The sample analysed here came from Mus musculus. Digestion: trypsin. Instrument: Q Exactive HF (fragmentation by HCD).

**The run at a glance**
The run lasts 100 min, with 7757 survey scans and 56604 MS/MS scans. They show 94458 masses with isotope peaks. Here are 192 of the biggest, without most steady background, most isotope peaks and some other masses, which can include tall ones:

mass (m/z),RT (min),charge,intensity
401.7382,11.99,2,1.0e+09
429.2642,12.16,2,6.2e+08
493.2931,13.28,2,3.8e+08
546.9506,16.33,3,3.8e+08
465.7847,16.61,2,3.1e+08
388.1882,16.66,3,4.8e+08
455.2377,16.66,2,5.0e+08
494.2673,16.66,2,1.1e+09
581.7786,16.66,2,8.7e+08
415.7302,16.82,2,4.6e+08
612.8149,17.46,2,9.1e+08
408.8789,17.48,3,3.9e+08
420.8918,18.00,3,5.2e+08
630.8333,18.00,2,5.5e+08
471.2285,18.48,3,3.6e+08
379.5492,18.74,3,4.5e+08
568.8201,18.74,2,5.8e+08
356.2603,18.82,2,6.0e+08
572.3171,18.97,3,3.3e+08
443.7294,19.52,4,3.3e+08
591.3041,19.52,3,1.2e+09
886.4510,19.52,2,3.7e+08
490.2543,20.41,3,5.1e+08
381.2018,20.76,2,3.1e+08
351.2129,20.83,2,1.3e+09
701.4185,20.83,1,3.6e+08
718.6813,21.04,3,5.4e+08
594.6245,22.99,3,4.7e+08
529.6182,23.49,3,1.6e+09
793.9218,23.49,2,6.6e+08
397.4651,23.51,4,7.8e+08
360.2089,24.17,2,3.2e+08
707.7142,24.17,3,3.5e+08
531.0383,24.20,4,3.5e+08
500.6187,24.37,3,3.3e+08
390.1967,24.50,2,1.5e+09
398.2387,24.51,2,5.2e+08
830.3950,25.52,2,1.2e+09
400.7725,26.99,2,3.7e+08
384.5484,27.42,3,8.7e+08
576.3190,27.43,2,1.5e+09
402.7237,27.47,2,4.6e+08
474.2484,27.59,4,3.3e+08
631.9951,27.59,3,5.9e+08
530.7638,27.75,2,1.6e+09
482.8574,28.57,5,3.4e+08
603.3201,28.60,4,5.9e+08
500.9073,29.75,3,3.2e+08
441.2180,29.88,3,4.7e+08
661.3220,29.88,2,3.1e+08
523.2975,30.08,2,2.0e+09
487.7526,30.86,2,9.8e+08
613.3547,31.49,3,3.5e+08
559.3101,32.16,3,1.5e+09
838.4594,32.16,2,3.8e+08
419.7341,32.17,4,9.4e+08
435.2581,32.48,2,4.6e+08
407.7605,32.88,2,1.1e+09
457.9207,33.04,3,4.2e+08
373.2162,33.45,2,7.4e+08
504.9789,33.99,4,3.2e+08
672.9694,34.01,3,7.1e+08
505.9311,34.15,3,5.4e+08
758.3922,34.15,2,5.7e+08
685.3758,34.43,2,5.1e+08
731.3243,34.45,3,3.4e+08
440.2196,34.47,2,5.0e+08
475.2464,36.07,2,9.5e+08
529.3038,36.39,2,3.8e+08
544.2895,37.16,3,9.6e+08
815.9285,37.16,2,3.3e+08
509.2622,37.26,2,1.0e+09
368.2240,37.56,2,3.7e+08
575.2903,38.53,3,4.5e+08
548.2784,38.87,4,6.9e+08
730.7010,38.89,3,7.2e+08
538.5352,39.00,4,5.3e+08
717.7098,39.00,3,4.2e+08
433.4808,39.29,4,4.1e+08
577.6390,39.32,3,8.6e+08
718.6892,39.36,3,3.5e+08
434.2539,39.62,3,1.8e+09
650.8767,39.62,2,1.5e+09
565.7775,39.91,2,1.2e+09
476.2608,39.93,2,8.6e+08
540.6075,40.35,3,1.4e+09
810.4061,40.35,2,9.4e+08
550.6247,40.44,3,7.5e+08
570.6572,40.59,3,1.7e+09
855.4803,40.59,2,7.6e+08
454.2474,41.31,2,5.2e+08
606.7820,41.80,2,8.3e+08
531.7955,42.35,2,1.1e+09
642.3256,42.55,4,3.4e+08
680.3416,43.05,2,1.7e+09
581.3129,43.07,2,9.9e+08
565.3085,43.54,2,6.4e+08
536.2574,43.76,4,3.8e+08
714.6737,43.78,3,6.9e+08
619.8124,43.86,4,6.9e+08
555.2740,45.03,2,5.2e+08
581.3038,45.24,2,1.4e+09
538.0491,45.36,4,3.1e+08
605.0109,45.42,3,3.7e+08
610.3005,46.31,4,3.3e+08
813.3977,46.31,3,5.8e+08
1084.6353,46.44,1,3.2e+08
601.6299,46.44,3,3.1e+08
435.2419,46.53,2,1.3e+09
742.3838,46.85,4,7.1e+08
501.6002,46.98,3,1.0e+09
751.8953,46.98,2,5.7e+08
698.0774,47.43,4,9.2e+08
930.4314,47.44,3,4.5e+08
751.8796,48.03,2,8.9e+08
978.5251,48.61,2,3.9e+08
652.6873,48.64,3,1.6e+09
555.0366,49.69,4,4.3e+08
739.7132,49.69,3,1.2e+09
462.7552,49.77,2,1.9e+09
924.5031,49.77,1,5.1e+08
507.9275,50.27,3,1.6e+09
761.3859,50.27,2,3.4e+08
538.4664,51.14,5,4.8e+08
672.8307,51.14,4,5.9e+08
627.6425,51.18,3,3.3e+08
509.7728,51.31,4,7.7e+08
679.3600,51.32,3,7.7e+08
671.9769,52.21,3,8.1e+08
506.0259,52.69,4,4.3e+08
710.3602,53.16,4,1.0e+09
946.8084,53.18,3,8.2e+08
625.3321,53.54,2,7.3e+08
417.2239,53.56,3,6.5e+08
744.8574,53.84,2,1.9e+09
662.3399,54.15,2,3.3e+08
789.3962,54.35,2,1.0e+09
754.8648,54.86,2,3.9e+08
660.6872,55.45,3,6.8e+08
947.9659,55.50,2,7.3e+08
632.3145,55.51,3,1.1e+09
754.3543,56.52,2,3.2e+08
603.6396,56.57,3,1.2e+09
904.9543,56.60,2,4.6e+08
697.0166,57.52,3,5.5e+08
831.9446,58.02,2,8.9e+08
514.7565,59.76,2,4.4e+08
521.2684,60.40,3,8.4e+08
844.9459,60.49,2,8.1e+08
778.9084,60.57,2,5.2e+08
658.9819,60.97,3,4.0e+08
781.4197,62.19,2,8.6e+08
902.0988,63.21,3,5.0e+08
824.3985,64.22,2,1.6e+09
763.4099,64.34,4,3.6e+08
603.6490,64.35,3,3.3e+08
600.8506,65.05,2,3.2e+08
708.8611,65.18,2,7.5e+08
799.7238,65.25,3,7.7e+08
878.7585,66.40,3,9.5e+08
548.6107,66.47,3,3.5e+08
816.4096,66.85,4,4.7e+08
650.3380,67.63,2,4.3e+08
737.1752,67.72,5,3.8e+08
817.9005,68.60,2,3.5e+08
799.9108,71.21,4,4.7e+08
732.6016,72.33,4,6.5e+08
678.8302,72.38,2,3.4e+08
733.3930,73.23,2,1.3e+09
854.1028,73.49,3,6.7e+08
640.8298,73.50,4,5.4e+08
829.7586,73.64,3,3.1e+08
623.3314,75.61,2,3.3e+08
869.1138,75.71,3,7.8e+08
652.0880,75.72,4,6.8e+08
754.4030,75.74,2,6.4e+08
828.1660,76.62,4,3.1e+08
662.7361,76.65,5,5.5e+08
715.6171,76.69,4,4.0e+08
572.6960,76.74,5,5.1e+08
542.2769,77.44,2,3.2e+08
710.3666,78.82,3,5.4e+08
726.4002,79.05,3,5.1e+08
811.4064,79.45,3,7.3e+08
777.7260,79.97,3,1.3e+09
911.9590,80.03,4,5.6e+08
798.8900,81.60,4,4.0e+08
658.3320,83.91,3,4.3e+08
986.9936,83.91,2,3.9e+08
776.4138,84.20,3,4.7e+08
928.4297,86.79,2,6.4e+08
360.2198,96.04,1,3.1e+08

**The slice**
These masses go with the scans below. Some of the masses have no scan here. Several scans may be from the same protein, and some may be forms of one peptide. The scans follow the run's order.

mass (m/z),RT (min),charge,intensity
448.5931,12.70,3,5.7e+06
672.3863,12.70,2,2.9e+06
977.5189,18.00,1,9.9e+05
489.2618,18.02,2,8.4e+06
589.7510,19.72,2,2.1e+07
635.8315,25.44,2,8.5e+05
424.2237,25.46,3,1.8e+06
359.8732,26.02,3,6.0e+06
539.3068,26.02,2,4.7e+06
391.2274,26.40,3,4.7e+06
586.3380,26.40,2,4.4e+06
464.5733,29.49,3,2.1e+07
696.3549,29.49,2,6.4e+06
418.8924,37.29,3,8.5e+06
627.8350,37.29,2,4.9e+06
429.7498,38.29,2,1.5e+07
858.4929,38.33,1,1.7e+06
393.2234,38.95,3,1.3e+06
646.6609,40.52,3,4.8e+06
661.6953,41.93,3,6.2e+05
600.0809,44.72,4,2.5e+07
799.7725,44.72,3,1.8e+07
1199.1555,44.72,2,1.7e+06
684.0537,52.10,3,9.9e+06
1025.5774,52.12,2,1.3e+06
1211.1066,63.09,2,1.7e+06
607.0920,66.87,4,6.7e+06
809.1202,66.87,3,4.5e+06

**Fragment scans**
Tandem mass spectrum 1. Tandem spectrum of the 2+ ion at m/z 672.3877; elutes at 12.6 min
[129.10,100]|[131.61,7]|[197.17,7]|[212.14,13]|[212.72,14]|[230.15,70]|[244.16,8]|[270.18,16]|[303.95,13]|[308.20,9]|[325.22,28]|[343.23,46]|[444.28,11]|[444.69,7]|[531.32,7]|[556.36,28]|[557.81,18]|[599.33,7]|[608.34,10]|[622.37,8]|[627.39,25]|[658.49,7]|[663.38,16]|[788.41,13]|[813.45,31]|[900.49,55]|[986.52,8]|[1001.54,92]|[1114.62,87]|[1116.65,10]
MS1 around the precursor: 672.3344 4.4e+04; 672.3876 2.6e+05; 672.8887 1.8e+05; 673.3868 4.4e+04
Potential peptides: {"TKLTSGEAPGVRK": "very high, 99%"}
Fragment matches: 129.10 -> y1-H2O | 212.14 -> b2-H2O | 230.15 -> b2 | 325.22 -> b3-H2O | 343.23 -> b3 | 444.28 -> b4 | 531.32 -> b5 | 556.36 -> y5 | 557.81 -> y11++ | 599.33 -> b12++ | 627.39 -> y6 | 663.38 -> p-H2O++ | 788.41 -> b8 | 813.45 -> y8 | 900.49 -> y9 | 1001.54 -> y10 | 1114.62 -> y11

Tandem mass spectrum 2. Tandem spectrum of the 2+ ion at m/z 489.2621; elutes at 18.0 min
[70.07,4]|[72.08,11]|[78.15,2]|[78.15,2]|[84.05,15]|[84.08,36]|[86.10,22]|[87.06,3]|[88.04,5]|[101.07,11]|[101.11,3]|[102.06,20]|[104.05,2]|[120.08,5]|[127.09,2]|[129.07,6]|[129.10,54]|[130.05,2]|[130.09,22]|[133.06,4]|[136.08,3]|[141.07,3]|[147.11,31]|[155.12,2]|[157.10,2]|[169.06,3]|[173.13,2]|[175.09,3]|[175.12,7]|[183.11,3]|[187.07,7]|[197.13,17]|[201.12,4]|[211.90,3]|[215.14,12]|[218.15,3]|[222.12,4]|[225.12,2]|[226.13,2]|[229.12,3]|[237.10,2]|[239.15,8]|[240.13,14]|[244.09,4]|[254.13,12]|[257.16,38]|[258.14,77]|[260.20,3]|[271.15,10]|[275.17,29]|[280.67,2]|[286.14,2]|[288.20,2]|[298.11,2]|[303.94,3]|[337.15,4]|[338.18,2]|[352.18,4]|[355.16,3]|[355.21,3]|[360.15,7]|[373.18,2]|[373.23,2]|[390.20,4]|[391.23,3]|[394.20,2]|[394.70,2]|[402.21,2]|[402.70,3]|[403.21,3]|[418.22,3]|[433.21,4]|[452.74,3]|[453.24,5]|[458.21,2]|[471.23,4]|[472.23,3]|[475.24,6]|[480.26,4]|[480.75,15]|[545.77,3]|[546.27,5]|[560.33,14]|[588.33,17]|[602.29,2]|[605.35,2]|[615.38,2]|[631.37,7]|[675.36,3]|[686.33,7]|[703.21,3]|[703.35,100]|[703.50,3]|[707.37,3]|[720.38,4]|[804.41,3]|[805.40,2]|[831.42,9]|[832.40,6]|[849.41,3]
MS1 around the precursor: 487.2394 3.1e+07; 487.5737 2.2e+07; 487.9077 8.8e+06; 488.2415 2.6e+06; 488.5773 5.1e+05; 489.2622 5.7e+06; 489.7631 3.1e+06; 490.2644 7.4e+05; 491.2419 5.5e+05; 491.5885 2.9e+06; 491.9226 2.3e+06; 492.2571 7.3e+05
Potential peptides: {"NRFGIDQK": "very high, 99%"}
Fragment matches: 84.05 -> immonium Q-NH3 | 84.08 -> immonium K-NH3 | 86.10 -> immonium L/I | 87.06 -> a1 | 88.04 -> immonium D | 101.07 -> immonium Q | 101.11 -> immonium K | 120.08 -> immonium F | 129.10 -> y1-H2O | 130.09 -> y1-NH3 | 147.11 -> y1 | 229.12 -> b4-H2O++ | 244.09 -> int(DQ) | 254.13 -> b2-NH3 | 257.16 -> y2-H2O | 258.14 -> y2-NH3 | 271.15 -> b2 | 275.17 -> y2 | 286.14 -> int(GID) | 352.18 -> b6++ | 373.18 -> y3-NH3 | 390.20 -> y3 | 418.22 -> b3 | 433.21 -> int(FGID) | 458.21 -> b4-NH3 | 475.24 -> b4 | 480.26 -> p-H2O++ | 480.75 -> p-NH3++ | 560.33 -> a5 | 588.33 -> b5 | 675.36 -> a6 | 686.33 -> b6-NH3 | 703.35 -> b6 | 707.37 -> y6 | 831.42 -> b7

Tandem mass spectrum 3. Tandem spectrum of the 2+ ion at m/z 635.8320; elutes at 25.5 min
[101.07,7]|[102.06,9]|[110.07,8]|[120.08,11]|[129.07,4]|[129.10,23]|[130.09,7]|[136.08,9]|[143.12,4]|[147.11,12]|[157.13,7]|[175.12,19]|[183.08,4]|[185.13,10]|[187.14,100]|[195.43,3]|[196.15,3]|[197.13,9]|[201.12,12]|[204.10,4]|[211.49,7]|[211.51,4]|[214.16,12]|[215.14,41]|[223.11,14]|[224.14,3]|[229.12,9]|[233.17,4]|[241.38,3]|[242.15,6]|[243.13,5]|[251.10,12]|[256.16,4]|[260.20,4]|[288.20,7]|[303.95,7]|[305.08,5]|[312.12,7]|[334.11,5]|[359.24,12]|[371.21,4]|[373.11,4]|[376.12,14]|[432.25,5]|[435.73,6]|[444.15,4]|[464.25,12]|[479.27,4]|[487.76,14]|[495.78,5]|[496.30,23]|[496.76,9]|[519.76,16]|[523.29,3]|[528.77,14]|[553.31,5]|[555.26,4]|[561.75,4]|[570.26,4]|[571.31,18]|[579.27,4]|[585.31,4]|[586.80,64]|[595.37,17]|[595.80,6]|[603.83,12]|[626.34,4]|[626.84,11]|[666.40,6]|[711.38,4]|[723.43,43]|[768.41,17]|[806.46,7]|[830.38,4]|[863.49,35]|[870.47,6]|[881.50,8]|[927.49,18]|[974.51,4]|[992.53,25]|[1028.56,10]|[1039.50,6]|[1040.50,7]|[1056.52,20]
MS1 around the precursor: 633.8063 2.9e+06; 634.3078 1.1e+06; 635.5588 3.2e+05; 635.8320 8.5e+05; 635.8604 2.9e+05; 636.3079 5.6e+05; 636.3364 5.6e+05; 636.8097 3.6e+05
Potential peptides: {"TLEGM[Oxidation]GAVHALR": "very high, 99%"}
Fragment matches: 101.07 -> int(GA-CO) | 102.06 -> immonium E | 110.07 -> immonium H | 129.07 -> int(GA) | 157.13 -> int(AL-CO) | 175.12 -> y1 | 185.13 -> int(AL) | 187.14 -> a2 | 197.13 -> b2-H2O | 215.14 -> b2 | 243.13 -> int(LE) | 288.20 -> y2 | 334.11 -> int(EGM[Oxidation]) | 359.24 -> y3 | 432.25 -> y9-CH4SO++ | 435.73 -> y8++ | 464.25 -> y9++ | 479.27 -> y4-NH3 | 496.30 -> y4 | 496.76 -> y10-CH4SO++ | 519.76 -> y10-H2O++ | 528.77 -> y10++ | 585.31 -> y11++ | 595.37 -> y5 | 603.83 -> p-CH4SO++ | 666.40 -> y6 | 723.43 -> y7 | 806.46 -> y8-CH4SO | 863.49 -> y9-CH4SO | 870.47 -> y8 | 927.49 -> y9 | 992.53 -> y10-CH4SO | 1039.50 -> y10-NH3 | 1040.50 -> y10-NH3 isotope | 1056.52 -> y10

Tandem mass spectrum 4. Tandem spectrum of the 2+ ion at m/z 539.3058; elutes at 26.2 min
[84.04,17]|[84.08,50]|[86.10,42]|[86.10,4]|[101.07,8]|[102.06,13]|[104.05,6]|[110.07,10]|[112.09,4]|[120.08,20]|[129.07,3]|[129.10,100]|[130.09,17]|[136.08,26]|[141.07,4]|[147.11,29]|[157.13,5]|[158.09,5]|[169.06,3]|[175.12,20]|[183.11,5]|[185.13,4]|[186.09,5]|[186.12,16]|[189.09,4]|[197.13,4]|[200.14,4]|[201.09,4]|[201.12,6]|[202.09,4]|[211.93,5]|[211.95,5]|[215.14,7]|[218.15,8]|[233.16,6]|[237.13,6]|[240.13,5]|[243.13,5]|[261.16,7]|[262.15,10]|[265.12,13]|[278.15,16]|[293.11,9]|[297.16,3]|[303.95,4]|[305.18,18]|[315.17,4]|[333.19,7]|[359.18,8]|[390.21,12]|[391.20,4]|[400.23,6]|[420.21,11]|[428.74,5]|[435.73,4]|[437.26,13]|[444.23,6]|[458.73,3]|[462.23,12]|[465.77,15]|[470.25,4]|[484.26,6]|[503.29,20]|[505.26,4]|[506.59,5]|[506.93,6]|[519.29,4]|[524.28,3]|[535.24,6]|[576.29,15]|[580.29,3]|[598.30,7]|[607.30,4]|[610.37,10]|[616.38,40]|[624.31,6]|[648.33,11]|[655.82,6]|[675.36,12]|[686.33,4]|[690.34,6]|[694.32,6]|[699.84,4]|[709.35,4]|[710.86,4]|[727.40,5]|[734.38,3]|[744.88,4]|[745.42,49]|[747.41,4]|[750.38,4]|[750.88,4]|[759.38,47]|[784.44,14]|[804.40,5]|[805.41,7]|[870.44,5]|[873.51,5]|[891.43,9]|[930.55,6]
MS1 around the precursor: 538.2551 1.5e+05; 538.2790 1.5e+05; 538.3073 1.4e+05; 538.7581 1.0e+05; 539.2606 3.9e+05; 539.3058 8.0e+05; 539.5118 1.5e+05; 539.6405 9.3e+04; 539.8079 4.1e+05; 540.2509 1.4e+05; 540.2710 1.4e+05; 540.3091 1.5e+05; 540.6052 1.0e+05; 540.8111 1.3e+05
Potential peptides: {"FGKELIQSR": "very high, 99%"}
Fragment matches: 84.04 -> immonium E-H2O | 84.08 -> immonium K-NH3 | 86.10 -> immonium L/I | 101.07 -> immonium Q | 102.06 -> immonium E | 112.09 -> immonium R-NH3 | 120.08 -> immonium F | 158.09 -> y1-NH3 | 175.12 -> y1 | 262.15 -> y2 | 333.19 -> b3 | 390.21 -> y3 | 428.74 -> y7-NH3++ | 437.26 -> y7++ | 444.23 -> b4-H2O | 462.23 -> b4 | 465.77 -> y8++ | 503.29 -> y4 | 616.38 -> y5 | 727.40 -> y6-H2O | 745.42 -> y6 | 873.51 -> y7 | 930.55 -> y8

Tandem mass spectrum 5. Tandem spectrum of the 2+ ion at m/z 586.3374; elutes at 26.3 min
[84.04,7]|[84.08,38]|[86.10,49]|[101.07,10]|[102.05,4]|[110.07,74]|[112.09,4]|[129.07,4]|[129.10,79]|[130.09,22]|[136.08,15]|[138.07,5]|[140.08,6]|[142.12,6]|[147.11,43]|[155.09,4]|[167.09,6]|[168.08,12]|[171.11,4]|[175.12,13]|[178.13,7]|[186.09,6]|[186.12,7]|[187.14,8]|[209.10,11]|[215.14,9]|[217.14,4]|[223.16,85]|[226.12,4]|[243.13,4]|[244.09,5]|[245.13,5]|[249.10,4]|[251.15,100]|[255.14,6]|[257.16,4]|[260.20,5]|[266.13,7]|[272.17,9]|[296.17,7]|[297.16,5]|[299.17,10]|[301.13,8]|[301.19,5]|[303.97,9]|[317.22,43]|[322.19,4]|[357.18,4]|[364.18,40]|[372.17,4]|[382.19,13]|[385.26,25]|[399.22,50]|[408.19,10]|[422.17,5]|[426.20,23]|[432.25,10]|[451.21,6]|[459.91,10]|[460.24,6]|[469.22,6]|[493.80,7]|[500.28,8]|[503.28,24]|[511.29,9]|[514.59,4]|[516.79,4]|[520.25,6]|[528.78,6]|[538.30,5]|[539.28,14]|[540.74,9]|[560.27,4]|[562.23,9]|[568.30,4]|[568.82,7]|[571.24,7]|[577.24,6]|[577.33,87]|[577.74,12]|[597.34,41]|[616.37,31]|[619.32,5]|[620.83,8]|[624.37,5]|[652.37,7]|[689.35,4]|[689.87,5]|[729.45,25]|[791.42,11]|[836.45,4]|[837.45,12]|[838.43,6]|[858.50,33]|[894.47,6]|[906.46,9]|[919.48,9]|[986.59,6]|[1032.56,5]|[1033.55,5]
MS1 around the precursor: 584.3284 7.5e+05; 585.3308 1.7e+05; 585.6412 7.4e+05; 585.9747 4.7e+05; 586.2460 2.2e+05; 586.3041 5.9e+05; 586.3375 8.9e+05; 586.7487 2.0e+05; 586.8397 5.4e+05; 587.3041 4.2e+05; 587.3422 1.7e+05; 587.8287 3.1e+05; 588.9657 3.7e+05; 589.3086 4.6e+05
Potential peptides: {"QGKEIIADGLK": "very high, 99%"}
Fragment matches: 84.04 -> immonium E-H2O | 84.08 -> immonium K-NH3 | 86.10 -> immonium L/I | 101.07 -> a1 | 102.05 -> immonium E | 129.10 -> y1-H2O | 130.09 -> y1-NH3 | 147.11 -> y1 | 168.08 -> b2-H2O | 186.09 -> b2 | 244.09 -> int(ADG) | 260.20 -> y2 | 296.17 -> b3-H2O | 297.16 -> b3-NH3 | 317.22 -> y3 | 357.18 -> int(IADG) | 426.20 -> b4-NH3 | 432.25 -> y4 | 493.80 -> y9++ | 503.28 -> y5 | 538.30 -> b5-H2O | 539.28 -> b5-NH3 | 577.33 -> p-H2O++ | 616.37 -> y6 | 652.37 -> b6-NH3 | 729.45 -> y7 | 837.45 -> b8-H2O | 838.43 -> b8-NH3 | 858.50 -> y8 | 894.47 -> b9-H2O | 986.59 -> y9

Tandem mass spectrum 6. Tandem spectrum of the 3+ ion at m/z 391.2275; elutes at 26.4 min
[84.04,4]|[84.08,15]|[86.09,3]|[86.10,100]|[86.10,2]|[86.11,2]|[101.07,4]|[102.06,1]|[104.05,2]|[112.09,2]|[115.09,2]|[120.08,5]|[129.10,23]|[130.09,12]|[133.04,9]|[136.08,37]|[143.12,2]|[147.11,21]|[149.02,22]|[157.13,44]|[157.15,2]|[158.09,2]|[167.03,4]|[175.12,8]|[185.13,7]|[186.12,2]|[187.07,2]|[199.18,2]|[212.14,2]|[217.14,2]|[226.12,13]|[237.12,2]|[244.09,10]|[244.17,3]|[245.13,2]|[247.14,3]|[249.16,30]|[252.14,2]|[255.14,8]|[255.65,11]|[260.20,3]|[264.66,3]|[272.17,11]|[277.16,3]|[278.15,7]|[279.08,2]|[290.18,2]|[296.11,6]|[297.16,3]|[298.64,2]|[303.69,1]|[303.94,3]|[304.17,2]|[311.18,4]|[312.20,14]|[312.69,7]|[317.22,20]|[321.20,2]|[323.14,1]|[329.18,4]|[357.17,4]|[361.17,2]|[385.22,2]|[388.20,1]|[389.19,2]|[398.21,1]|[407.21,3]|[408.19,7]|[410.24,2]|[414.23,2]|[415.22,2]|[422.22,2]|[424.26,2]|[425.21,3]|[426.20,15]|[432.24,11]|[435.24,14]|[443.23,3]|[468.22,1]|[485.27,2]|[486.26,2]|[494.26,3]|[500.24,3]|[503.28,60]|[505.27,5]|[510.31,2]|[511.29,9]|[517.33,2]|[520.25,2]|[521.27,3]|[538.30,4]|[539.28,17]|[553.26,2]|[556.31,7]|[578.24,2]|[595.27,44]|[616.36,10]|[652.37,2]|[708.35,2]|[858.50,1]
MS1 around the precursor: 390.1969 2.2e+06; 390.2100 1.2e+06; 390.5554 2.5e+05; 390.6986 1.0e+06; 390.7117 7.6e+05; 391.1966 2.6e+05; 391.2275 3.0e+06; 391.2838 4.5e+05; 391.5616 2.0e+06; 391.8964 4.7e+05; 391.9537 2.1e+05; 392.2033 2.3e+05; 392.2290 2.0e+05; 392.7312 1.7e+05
The same neutral mass as scan 5, in a different charge state and at about the same time. Recurring here: scan 5's y1, y2, y3, y4, y5, y6 and y8.
Potential peptides: {"QGKEIIADGLK": "very high, 99%"}
Fragment matches: 84.04 -> immonium E-H2O | 84.08 -> immonium K-NH3 | 86.10 -> immonium L/I | 101.07 -> a1 | 102.06 -> immonium E | 129.10 -> y1-H2O | 130.09 -> y1-NH3 | 147.11 -> y1 | 158.09 -> a2 | 244.09 -> int(ADG) | 260.20 -> y2 | 297.16 -> b3-NH3 | 317.22 -> y3 | 385.22 -> p-H2O+++ | 414.23 -> y4-H2O | 415.22 -> y4-NH3 | 425.21 -> b4-H2O | 426.20 -> b4-NH3 | 432.24 -> y4 | 443.23 -> b4 | 485.27 -> y5-H2O | 486.26 -> y5-NH3 | 503.28 -> y5 | 538.30 -> b5-H2O | 539.28 -> b5-NH3 | 556.31 -> b5 | 616.36 -> y6 | 652.37 -> b6-NH3 | 858.50 -> y8

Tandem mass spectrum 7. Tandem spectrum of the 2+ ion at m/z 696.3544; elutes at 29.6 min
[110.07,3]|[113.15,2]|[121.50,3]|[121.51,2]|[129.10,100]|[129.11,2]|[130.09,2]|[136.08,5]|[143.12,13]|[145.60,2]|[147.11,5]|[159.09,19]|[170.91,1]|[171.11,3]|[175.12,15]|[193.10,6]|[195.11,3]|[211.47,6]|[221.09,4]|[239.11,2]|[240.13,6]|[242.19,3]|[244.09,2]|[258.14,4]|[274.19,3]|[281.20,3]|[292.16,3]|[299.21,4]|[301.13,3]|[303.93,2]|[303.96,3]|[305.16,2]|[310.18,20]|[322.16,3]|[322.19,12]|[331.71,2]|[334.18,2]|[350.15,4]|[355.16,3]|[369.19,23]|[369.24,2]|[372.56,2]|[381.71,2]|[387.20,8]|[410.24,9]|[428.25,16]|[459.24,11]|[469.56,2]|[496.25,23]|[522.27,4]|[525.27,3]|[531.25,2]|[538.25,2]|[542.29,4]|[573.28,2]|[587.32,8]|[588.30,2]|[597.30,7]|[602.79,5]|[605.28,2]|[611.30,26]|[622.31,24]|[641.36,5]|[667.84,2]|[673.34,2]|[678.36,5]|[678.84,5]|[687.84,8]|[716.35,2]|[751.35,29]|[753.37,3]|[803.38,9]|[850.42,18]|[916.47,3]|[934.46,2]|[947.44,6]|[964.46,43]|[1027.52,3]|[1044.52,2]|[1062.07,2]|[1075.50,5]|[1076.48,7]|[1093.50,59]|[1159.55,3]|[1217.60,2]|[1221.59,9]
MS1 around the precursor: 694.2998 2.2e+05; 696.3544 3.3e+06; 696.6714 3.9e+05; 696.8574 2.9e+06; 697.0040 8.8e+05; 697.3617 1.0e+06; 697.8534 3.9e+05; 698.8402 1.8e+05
Potential peptides: {"GLKENVEYHFR": "very high, 99%"}
Fragment matches: 110.07 -> immonium H | 136.08 -> immonium Y | 143.12 -> a2 | 171.11 -> b2 | 175.12 -> y1 | 240.13 -> int(KE-H2O) | 242.19 -> int(LK) | 244.09 -> int(EN) | 258.14 -> int(KE) | 281.20 -> b3-H2O | 299.21 -> b3 | 305.16 -> y2-NH3 | 322.19 -> y2 | 410.24 -> b4-H2O | 428.25 -> b4 | 459.24 -> y3 | 525.27 -> b5-NH3 | 538.25 -> y8-H2O++ | 542.29 -> b5 | 602.79 -> y9-NH3++ | 605.28 -> y4-NH3 | 611.30 -> y9++ | 622.31 -> y4 | 641.36 -> b6 | 667.84 -> y10++ | 687.84 -> p-NH3++ | 751.35 -> y5 | 753.37 -> b7-NH3 | 850.42 -> y6 | 947.44 -> y7-NH3 | 964.46 -> y7 | 1075.50 -> y8-H2O | 1076.48 -> y8-NH3 | 1093.50 -> y8 | 1217.60 -> b10 | 1221.59 -> y9

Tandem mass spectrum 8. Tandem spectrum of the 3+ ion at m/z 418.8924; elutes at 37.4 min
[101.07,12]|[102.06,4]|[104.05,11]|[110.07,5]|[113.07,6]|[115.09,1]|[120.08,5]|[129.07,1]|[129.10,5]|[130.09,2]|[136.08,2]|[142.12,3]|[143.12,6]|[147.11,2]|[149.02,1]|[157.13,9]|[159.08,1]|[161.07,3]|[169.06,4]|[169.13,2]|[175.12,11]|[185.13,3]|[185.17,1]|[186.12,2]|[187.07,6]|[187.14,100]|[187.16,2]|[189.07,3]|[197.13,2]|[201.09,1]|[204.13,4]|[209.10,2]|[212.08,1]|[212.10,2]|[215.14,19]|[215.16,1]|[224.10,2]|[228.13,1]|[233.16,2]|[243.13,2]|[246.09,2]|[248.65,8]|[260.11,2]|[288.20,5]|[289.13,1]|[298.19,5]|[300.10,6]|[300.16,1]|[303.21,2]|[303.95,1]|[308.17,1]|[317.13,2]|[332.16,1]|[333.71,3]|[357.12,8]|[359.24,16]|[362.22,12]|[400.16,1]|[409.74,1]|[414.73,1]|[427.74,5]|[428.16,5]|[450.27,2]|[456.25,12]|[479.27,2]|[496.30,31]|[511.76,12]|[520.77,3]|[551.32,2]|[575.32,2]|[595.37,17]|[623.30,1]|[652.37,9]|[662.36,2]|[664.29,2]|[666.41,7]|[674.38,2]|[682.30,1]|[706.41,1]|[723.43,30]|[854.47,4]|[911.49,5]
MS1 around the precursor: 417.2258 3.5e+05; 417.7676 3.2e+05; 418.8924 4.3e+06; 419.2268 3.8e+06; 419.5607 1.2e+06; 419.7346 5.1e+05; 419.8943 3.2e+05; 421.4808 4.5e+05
Relative to scan 3, the neutral mass is about 15.99 Da lighter. Shared peaks include scan 3's b2, y1, y2, y3, y4, y5, y6 and y7. Shifted by that mass, divided by the ion's charge: scan 3's y8 to 854.47, y8++ to 427.74, y9 to 911.49, y9++ to 456.25, y10++ to 520.77.
Potential peptides: {"TLEGMGAVHALR": "very high, 99%"}
Fragment matches: 101.07 -> int(GA-CO) | 102.06 -> immonium E | 104.05 -> immonium M | 110.07 -> immonium H | 129.07 -> int(GA) | 159.08 -> int(EG-CO) | 161.07 -> int(GM-CO) | 169.06 -> int(EG-H2O) | 175.12 -> y1 | 187.07 -> int(EG) | 187.14 -> a2 | 189.07 -> int(GM) | 197.13 -> b2-H2O | 209.10 -> int(HA) | 215.14 -> b2 | 228.13 -> int(GAV) | 243.13 -> int(LE) | 246.09 -> int(GMG) | 248.65 -> y4++ | 260.11 -> int(MGA) | 288.20 -> y2 | 298.19 -> y5++ | 300.16 -> int(LEG) | 308.17 -> int(AVH) | 317.13 -> int(GMGA) | 333.71 -> y6++ | 359.24 -> y3 | 362.22 -> y7++ | 427.74 -> y8++ | 456.25 -> y9++ | 479.27 -> y4-NH3 | 496.30 -> y4 | 511.76 -> y10-H2O++ | 520.77 -> y10++ | 595.37 -> y5 | 666.41 -> y6 | 723.43 -> y7 | 854.47 -> y8 | 911.49 -> y9
Apparently also in the isolation window: ALTTFVGK (2+), giving 147.11 -> y1 | 185.13 -> b2 | 204.13 -> y2 | 303.21 -> y3 | 450.27 -> y4 | 551.32 -> y5 | 652.37 -> y6

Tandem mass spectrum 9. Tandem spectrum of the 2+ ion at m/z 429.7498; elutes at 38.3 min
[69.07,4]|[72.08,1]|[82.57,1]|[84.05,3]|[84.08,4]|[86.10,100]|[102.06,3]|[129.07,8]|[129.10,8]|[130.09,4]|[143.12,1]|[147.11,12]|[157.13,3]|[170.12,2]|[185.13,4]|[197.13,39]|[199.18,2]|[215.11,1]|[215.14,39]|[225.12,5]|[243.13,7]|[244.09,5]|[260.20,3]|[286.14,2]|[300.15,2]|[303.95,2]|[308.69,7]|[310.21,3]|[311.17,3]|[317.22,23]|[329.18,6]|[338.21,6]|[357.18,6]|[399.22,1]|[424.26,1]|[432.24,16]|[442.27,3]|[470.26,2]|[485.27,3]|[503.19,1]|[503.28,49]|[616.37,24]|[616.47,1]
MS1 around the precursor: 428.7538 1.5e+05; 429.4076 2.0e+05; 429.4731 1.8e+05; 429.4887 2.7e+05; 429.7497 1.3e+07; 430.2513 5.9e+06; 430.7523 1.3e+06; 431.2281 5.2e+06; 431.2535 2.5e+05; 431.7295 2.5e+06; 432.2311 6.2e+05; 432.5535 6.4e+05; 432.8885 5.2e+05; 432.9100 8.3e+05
Compared with scan 5, the neutral mass is about 313.18 Da lighter. Recurring here: that scan's y1, y2, y3, y4, y5 and y6.
Potential peptides: {"EIIADGLK": "very high, 99%"}
Fragment matches: 84.05 -> immonium E-H2O | 84.08 -> immonium K-NH3 | 86.10 -> immonium L/I | 102.06 -> a1 | 129.10 -> y1-H2O | 130.09 -> y1-NH3 | 147.11 -> y1 | 157.13 -> int(IA-CO) | 185.13 -> int(IA) | 215.14 -> a2 | 225.12 -> b2-H2O | 243.13 -> b2 | 244.09 -> int(ADG) | 260.20 -> y2 | 286.14 -> int(DGL) | 300.15 -> int(IAD) | 308.69 -> y6++ | 317.22 -> y3 | 338.21 -> b3-H2O | 357.18 -> int(IADG) | 432.24 -> y4 | 485.27 -> y5-H2O | 503.28 -> y5 | 616.37 -> y6

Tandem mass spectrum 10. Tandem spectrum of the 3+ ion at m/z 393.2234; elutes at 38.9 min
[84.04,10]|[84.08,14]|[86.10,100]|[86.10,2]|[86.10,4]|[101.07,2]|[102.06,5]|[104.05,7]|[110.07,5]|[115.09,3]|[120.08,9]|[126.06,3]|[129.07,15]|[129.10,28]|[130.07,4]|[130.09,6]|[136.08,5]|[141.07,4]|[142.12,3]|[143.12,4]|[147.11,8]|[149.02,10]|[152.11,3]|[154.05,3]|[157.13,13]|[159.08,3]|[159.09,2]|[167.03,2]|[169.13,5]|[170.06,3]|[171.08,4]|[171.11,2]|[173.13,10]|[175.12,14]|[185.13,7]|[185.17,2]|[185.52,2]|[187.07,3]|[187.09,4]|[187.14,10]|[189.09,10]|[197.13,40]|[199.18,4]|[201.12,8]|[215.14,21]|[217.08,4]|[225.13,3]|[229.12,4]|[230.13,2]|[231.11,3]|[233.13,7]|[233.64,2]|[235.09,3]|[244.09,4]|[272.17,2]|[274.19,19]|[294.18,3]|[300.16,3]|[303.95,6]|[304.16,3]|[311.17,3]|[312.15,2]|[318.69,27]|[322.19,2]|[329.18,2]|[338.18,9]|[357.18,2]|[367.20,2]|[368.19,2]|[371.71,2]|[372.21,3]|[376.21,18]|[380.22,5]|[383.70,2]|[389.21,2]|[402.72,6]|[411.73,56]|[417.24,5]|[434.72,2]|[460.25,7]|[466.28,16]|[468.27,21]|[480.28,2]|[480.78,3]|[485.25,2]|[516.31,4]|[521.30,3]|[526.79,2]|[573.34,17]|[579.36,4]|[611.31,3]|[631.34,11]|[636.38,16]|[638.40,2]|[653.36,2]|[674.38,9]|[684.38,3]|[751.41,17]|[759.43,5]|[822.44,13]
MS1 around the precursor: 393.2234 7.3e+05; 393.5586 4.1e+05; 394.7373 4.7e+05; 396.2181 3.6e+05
Against scan 9, this peptide measures about 319.16 Da heavier. Moved by the same mass: that scan's y1 to 466.28 (y3 here), y2 to 579.36 (y4 here), y3 to 636.38 (y5 here), y4 to 751.41 (y6 here), y5 to 822.44 (y7 here).
Potential peptides: {"EIIADGLKYR": "very high, 99%"}
Fragment matches: 84.04 -> immonium E-H2O | 84.08 -> immonium K-NH3 | 86.10 -> immonium L/I | 102.06 -> a1 | 136.08 -> immonium Y | 143.12 -> int(GL-CO) | 157.13 -> int(IA-CO) | 159.08 -> int(AD-CO) | 171.11 -> int(GL) | 175.12 -> y1 | 185.13 -> int(IA) | 187.07 -> int(AD) | 215.14 -> a2 | 225.13 -> b2-H2O | 233.64 -> y3++ | 244.09 -> int(ADG) | 300.16 -> int(IAD) | 318.69 -> y5++ | 338.18 -> y2 | 357.18 -> int(IADG) | 367.20 -> y6-H2O++ | 376.21 -> y6++ | 402.72 -> y7-H2O++ | 411.73 -> y7++ | 466.28 -> y3 | 468.27 -> y8++ | 579.36 -> y4 | 636.38 -> y5 | 751.41 -> y6 | 822.44 -> y7

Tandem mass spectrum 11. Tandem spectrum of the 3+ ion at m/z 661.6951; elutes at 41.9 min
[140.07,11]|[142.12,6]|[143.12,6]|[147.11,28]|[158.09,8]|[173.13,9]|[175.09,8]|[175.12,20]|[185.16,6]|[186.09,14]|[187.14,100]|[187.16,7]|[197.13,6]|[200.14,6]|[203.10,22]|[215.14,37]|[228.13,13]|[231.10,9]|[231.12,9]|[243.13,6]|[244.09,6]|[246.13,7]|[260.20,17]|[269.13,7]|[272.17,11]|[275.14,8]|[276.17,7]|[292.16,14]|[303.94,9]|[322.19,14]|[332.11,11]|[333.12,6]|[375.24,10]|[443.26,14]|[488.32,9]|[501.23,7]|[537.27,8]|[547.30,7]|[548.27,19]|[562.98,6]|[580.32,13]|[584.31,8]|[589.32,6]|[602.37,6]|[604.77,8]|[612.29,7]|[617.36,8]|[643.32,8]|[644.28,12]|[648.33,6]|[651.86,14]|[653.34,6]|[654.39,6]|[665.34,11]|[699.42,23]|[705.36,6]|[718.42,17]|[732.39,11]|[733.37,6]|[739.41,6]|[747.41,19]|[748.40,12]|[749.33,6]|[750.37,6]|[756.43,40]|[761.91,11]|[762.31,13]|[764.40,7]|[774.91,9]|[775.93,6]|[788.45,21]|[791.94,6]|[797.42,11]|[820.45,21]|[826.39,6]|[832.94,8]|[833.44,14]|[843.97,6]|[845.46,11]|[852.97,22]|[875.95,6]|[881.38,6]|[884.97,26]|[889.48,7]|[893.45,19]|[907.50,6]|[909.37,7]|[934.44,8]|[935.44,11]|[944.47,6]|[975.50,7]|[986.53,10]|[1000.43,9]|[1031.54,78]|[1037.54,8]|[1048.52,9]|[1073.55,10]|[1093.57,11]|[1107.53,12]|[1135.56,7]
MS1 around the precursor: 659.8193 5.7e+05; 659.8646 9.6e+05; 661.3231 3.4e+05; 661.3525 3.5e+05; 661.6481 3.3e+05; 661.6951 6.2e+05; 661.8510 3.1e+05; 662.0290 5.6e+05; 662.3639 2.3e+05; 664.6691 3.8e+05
Against scan 3, this peptide measures about 712.41 Da heavier. Recurring here: that scan's b2. Shifted by that mass, divided by the ion's charge: that scan's y8++ to 791.94 (y15++ here), y9++ to 820.45 (y16++ here), y10++ to 884.97 (y17++ here).
Potential peptides: {"TLEGM[Oxidation]GAVHALRGEVVSIK": "high, 90%"}
Fragment matches: 147.11 -> y1 | 187.14 -> a2 | 197.13 -> b2-H2O | 215.14 -> b2 | 228.13 -> int(GAV) | 260.20 -> y2 | 322.19 -> int(HAL) | 333.12 -> int(GM[Oxidation]GA) | 654.39 -> y12++ | 718.42 -> y14++ | 788.45 -> y16-CH4SO++ | 791.94 -> y15++ | 820.45 -> y16++ | 852.97 -> y17-CH4SO++ | 884.97 -> y17++
Apparently also in the isolation window: AADKDTC[Carbamidomethyl]FSTEGPNLVTR (3+), giving 175.12 -> y1 | 276.17 -> y2 | 375.24 -> y3 | 488.32 -> y4 | 501.23 -> b5 | 699.42 -> y6 | 756.43 -> y7 | 762.31 -> b7 | 909.37 -> b8 | 986.53 -> y9

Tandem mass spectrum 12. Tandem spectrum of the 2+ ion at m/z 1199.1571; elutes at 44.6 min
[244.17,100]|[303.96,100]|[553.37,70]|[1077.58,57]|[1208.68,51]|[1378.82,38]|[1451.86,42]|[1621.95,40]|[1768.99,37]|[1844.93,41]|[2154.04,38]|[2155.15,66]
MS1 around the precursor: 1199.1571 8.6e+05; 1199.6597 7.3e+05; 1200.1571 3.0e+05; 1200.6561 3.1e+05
Potential peptides: {"VSAENQFGISKPLKSEEPVIPK": "low, 60%"}
Fragment matches: 244.17 -> y2 | 553.37 -> y5 | 1077.58 -> b20++ | 1451.86 -> y13 | 1621.95 -> y15 | 1768.99 -> y16 | 1844.93 -> b17

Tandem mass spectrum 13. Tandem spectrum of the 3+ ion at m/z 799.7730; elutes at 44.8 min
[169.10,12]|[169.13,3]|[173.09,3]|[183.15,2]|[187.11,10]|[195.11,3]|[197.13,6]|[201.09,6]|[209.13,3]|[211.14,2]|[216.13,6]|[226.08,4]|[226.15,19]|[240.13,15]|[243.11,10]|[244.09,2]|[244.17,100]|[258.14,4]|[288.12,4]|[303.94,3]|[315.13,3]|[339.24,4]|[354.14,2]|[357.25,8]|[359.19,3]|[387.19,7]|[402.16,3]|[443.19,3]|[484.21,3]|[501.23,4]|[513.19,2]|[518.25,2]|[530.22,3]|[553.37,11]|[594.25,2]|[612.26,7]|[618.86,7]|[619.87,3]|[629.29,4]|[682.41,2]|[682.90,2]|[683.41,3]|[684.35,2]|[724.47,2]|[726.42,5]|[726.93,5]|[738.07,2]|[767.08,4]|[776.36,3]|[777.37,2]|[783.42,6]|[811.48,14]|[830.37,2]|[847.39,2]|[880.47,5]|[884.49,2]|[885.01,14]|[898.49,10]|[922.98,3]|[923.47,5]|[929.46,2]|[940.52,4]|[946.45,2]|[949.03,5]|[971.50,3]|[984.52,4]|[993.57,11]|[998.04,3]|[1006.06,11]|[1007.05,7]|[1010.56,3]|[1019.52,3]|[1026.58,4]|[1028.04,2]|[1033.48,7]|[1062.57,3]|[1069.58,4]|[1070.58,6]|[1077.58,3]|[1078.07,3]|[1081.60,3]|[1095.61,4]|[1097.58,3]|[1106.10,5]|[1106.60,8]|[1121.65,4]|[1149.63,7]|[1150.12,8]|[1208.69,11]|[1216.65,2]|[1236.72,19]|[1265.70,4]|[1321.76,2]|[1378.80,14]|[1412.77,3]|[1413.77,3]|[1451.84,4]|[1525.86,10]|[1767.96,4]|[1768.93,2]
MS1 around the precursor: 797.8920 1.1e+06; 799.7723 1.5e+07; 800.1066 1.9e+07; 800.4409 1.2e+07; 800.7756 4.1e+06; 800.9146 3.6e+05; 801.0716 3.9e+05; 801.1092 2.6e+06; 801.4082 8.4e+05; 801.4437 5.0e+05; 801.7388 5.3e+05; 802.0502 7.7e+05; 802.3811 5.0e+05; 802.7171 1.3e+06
Potential peptides: {"VSAENQFGISKPLKSEEPVIPK": "very high, 99%"}
Fragment matches: 169.10 -> b2-H2O | 169.13 -> int(PV-CO) | 173.09 -> int(AE-CO) | 183.15 -> int(PL-CO) | 187.11 -> b2 | 197.13 -> int(PV) | 201.09 -> int(AE) | 211.14 -> int(PL) | 216.13 -> int(SK) | 226.08 -> int(EN-H2O) | 226.15 -> y2-H2O | 240.13 -> b3-H2O | 243.11 -> int(NQ) | 244.09 -> int(EN) | 244.17 -> y2 | 258.14 -> b3 | 288.12 -> int(SAE) | 315.13 -> int(AEN) | 339.24 -> y3-H2O | 357.25 -> y3 | 359.19 -> a4 | 387.19 -> b4 | 402.16 -> int(SAEN) | 443.19 -> int(AENQ) | 484.21 -> b5-NH3 | 501.23 -> b5 | 553.37 -> y5 | 612.26 -> b6-NH3 | 618.86 -> y11++ | 629.29 -> b6 | 682.41 -> y6 | 682.90 -> y12++ | 683.41 -> y12++ isotope | 684.35 -> int(PLKSEE) | 726.42 -> y13++ | 726.93 -> y13++ isotope | 776.36 -> b7 | 811.48 -> y15++ | 880.47 -> y8-H2O | 885.01 -> y16++ | 898.49 -> y8 | 922.98 -> b17++ | 940.52 -> y17-NH3++ | 946.45 -> b9 | 949.03 -> y17++ | 971.50 -> b18++ | 1006.06 -> y18++ | 1026.58 -> y9 | 1033.48 -> b10 | 1070.58 -> y19++ | 1077.58 -> b20++ | 1097.58 -> y20-NH3++ | 1106.10 -> y20++ | 1106.60 -> y20++ isotope | 1121.65 -> y10-H2O | 1149.63 -> y21++ | 1236.72 -> y11 | 1451.84 -> y13

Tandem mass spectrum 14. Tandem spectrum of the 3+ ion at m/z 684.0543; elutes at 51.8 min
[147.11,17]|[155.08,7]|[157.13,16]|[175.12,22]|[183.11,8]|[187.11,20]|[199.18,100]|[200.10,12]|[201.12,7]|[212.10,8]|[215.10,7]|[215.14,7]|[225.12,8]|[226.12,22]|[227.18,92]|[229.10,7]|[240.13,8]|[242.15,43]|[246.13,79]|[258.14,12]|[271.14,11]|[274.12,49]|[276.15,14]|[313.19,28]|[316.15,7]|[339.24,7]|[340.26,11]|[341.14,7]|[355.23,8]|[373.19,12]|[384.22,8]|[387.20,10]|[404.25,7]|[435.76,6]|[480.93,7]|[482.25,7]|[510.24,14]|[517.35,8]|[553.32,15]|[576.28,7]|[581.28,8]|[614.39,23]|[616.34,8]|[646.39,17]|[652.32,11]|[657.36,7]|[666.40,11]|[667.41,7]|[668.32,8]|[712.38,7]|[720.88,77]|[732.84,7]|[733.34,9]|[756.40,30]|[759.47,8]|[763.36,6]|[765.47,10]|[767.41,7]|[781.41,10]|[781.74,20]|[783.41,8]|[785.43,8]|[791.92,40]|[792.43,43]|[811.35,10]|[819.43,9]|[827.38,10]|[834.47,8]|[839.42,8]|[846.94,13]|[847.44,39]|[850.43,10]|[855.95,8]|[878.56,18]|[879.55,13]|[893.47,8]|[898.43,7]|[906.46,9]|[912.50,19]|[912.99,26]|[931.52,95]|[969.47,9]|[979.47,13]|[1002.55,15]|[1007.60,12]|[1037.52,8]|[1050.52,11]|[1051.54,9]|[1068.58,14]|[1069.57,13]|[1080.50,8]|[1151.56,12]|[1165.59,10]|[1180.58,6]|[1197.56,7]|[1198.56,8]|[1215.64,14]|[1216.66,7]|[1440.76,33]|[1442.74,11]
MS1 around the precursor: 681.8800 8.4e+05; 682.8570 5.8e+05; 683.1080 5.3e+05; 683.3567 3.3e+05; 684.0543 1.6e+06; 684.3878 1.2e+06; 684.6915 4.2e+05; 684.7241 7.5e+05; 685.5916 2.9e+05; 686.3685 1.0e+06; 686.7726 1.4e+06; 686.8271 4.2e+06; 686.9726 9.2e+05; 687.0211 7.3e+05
Potential peptides: {"LLLQAAPQFHPGYPLKEK": "very high, 99%"}
Fragment matches: 147.11 -> y1 | 155.08 -> int(PG) | 199.18 -> a2 | 200.10 -> int(QA) | 226.12 -> int(PQ) | 227.18 -> b2 | 240.13 -> int(AAP) | 242.15 -> int(LQ) | 258.14 -> y2-H2O | 271.14 -> int(QAA) | 276.15 -> y2 | 313.19 -> int(LQA) | 339.24 -> int(PLK) | 340.26 -> b3 | 355.23 -> int(LLQ) | 373.19 -> int(PQF) | 384.22 -> int(LQAA) | 404.25 -> y3 | 510.24 -> int(PQFH) | 614.39 -> y5 | 712.38 -> y12-NH3++ | 720.88 -> y12++ | 756.40 -> y13++ | 767.41 -> b14++ | 783.41 -> y14-NH3++ | 791.92 -> y14++ | 792.43 -> y14++ isotope | 834.47 -> y7 | 846.94 -> y15-H2O++ | 847.44 -> y15-NH3++ | 855.95 -> y15++ | 912.50 -> y16++ | 931.52 -> y8 | 1051.54 -> y9-NH3 | 1068.58 -> y9 | 1215.64 -> y10 | 1440.76 -> y12

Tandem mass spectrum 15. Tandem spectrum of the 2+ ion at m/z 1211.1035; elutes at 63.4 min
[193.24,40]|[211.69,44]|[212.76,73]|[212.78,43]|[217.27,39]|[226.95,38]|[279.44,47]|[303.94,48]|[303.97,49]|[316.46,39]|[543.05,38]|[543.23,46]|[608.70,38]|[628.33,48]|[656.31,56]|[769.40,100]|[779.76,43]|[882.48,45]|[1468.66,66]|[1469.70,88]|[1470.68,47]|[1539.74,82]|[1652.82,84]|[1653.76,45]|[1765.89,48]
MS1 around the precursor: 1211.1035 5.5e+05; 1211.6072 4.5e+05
Potential peptides: {"GGYHQLIIASVTDDDATVYQVR": "low, 60%"}
Fragment matches: 543.23 -> b5 | 656.31 -> b6 | 769.40 -> b7 | 882.48 -> b8 | 1539.74 -> y14 | 1652.82 -> y15 | 1765.89 -> y16

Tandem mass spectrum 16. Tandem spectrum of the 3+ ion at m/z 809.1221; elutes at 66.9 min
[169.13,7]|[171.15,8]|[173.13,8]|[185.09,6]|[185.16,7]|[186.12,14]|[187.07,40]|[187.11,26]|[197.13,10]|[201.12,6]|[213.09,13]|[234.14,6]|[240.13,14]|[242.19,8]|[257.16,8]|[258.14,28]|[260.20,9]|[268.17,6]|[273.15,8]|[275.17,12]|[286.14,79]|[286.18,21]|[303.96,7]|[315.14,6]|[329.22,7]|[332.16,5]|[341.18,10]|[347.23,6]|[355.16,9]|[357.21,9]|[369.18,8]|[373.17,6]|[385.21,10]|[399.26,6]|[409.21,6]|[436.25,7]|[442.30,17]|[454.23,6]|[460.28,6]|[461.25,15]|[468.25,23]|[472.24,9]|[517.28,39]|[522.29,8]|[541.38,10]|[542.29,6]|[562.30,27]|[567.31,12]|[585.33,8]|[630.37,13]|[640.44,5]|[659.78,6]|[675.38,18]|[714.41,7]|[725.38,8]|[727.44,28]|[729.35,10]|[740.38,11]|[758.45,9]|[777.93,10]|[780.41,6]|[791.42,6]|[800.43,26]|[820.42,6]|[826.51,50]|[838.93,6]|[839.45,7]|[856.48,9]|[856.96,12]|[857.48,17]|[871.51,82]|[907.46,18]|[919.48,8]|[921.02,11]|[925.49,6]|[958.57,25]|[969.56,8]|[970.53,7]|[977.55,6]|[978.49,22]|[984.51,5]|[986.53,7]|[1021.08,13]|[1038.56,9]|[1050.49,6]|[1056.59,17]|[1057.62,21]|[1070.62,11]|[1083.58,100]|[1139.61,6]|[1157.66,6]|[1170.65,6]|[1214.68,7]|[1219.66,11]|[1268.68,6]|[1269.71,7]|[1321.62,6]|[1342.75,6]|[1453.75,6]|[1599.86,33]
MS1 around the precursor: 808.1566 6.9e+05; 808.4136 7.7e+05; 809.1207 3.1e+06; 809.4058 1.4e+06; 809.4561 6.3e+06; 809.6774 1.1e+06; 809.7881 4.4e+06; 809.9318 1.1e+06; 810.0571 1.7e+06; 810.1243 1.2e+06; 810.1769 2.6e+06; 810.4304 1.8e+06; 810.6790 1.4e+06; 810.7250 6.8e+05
Potential peptides: {"GEVVSIKIPFSGKPDPVITWQK": "very high, 99%"}
Fragment matches: 169.13 -> int(PV-CO) | 173.13 -> int(SI-CO) | 185.09 -> int(PD-CO) | 186.12 -> int(GK) | 187.07 -> b2 | 187.11 -> int(VS) | 197.13 -> int(PV) | 201.12 -> int(SI) | 213.09 -> int(PD) | 242.19 -> int(IK) | 257.16 -> y2-H2O | 258.14 -> a3 | 268.17 -> int(VVS-H2O) | 273.15 -> int(SGK) | 275.17 -> y2 | 286.14 -> b3 | 286.18 -> int(VVS) | 315.14 -> int(WQ) | 329.22 -> int(SIK) | 332.16 -> int(PFS) | 341.18 -> int(KPD) | 357.21 -> b7++ | 385.21 -> b4 | 399.26 -> int(VVSI) | 409.21 -> int(PDPV) | 436.25 -> y7++ | 442.30 -> int(SIKI) | 454.23 -> b5-H2O | 461.25 -> y3 | 472.24 -> b5 | 517.28 -> int(PFSGK) | 522.29 -> int(PDPVI) | 542.29 -> y9++ | 562.30 -> y4 | 567.31 -> b6-H2O | 585.33 -> b6 | 675.38 -> y5 | 777.93 -> b15++ | 791.42 -> y14-H2O++ | 800.43 -> y14++ | 826.51 -> b8 | 856.96 -> y15++ | 871.51 -> y7 | 921.02 -> y16++ | 986.53 -> y8 | 1021.08 -> y18++ | 1070.62 -> b10 | 1083.58 -> y9 | 1157.66 -> b11 | 1214.68 -> b12 | 1268.68 -> y11 | 1599.86 -> y14

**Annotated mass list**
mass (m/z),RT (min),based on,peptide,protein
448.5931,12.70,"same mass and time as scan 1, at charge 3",TKLTSGEAPGVRK,Ttn
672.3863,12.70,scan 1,TKLTSGEAPGVRK,Ttn
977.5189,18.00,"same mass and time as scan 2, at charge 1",NRFGIDQK,Ttn
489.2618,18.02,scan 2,NRFGIDQK,Ttn
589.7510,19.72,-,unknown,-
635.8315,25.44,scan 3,TLEGM[Oxidation]GAVHALR,Ttn
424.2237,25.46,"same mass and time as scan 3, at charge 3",TLEGM[Oxidation]GAVHALR,Ttn
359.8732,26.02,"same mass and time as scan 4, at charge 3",FGKELIQSR,Ttn
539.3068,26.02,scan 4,FGKELIQSR,Ttn
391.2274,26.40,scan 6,QGKEIIADGLK,Ttn
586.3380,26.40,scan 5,QGKEIIADGLK,Ttn
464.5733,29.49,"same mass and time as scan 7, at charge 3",GLKENVEYHFR,Ttn
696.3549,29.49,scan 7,GLKENVEYHFR,Ttn
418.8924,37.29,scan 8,TLEGMGAVHALR,Ttn
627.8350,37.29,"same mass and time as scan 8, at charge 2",TLEGMGAVHALR,Ttn
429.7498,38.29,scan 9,EIIADGLK,Ttn
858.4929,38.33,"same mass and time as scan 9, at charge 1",EIIADGLK,Ttn
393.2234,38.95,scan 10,EIIADGLKYR,Ttn
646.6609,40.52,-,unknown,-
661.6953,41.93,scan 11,TLEGM[Oxidation]GAVHALRGEVVSIK,Ttn
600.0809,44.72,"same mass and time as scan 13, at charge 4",VSAENQFGISKPLKSEEPVIPK,Ttn
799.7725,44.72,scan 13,VSAENQFGISKPLKSEEPVIPK,Ttn
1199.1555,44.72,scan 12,VSAENQFGISKPLKSEEPVIPK (uncertain),"Ttn, if the peptide is right"
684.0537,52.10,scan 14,LLLQAAPQFHPGYPLKEK,Ttn
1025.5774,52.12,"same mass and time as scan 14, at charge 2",LLLQAAPQFHPGYPLKEK,Ttn
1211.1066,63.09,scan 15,GGYHQLIIASVTDDDATVYQVR (uncertain),"Ttn, if the peptide is right"
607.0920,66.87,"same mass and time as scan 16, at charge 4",GEVVSIKIPFSGKPDPVITWQK,Ttn
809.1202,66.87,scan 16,GEVVSIKIPFSGKPDPVITWQK,Ttn

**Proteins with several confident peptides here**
- Scans 1, 2, 3, 4, 5, 6, 7, 8, 9, 10, 11, 13, 14 and 16: 12 peptides of Titin (Ttn, A2ASS6). These scans cover residues 32080-32112, 32314-32326, 32358-32366, 32409-32426, 32753-32765, 32819-32852 and 32894-32901 of its 35213 residues. Scans 12 and 15 may belong here too.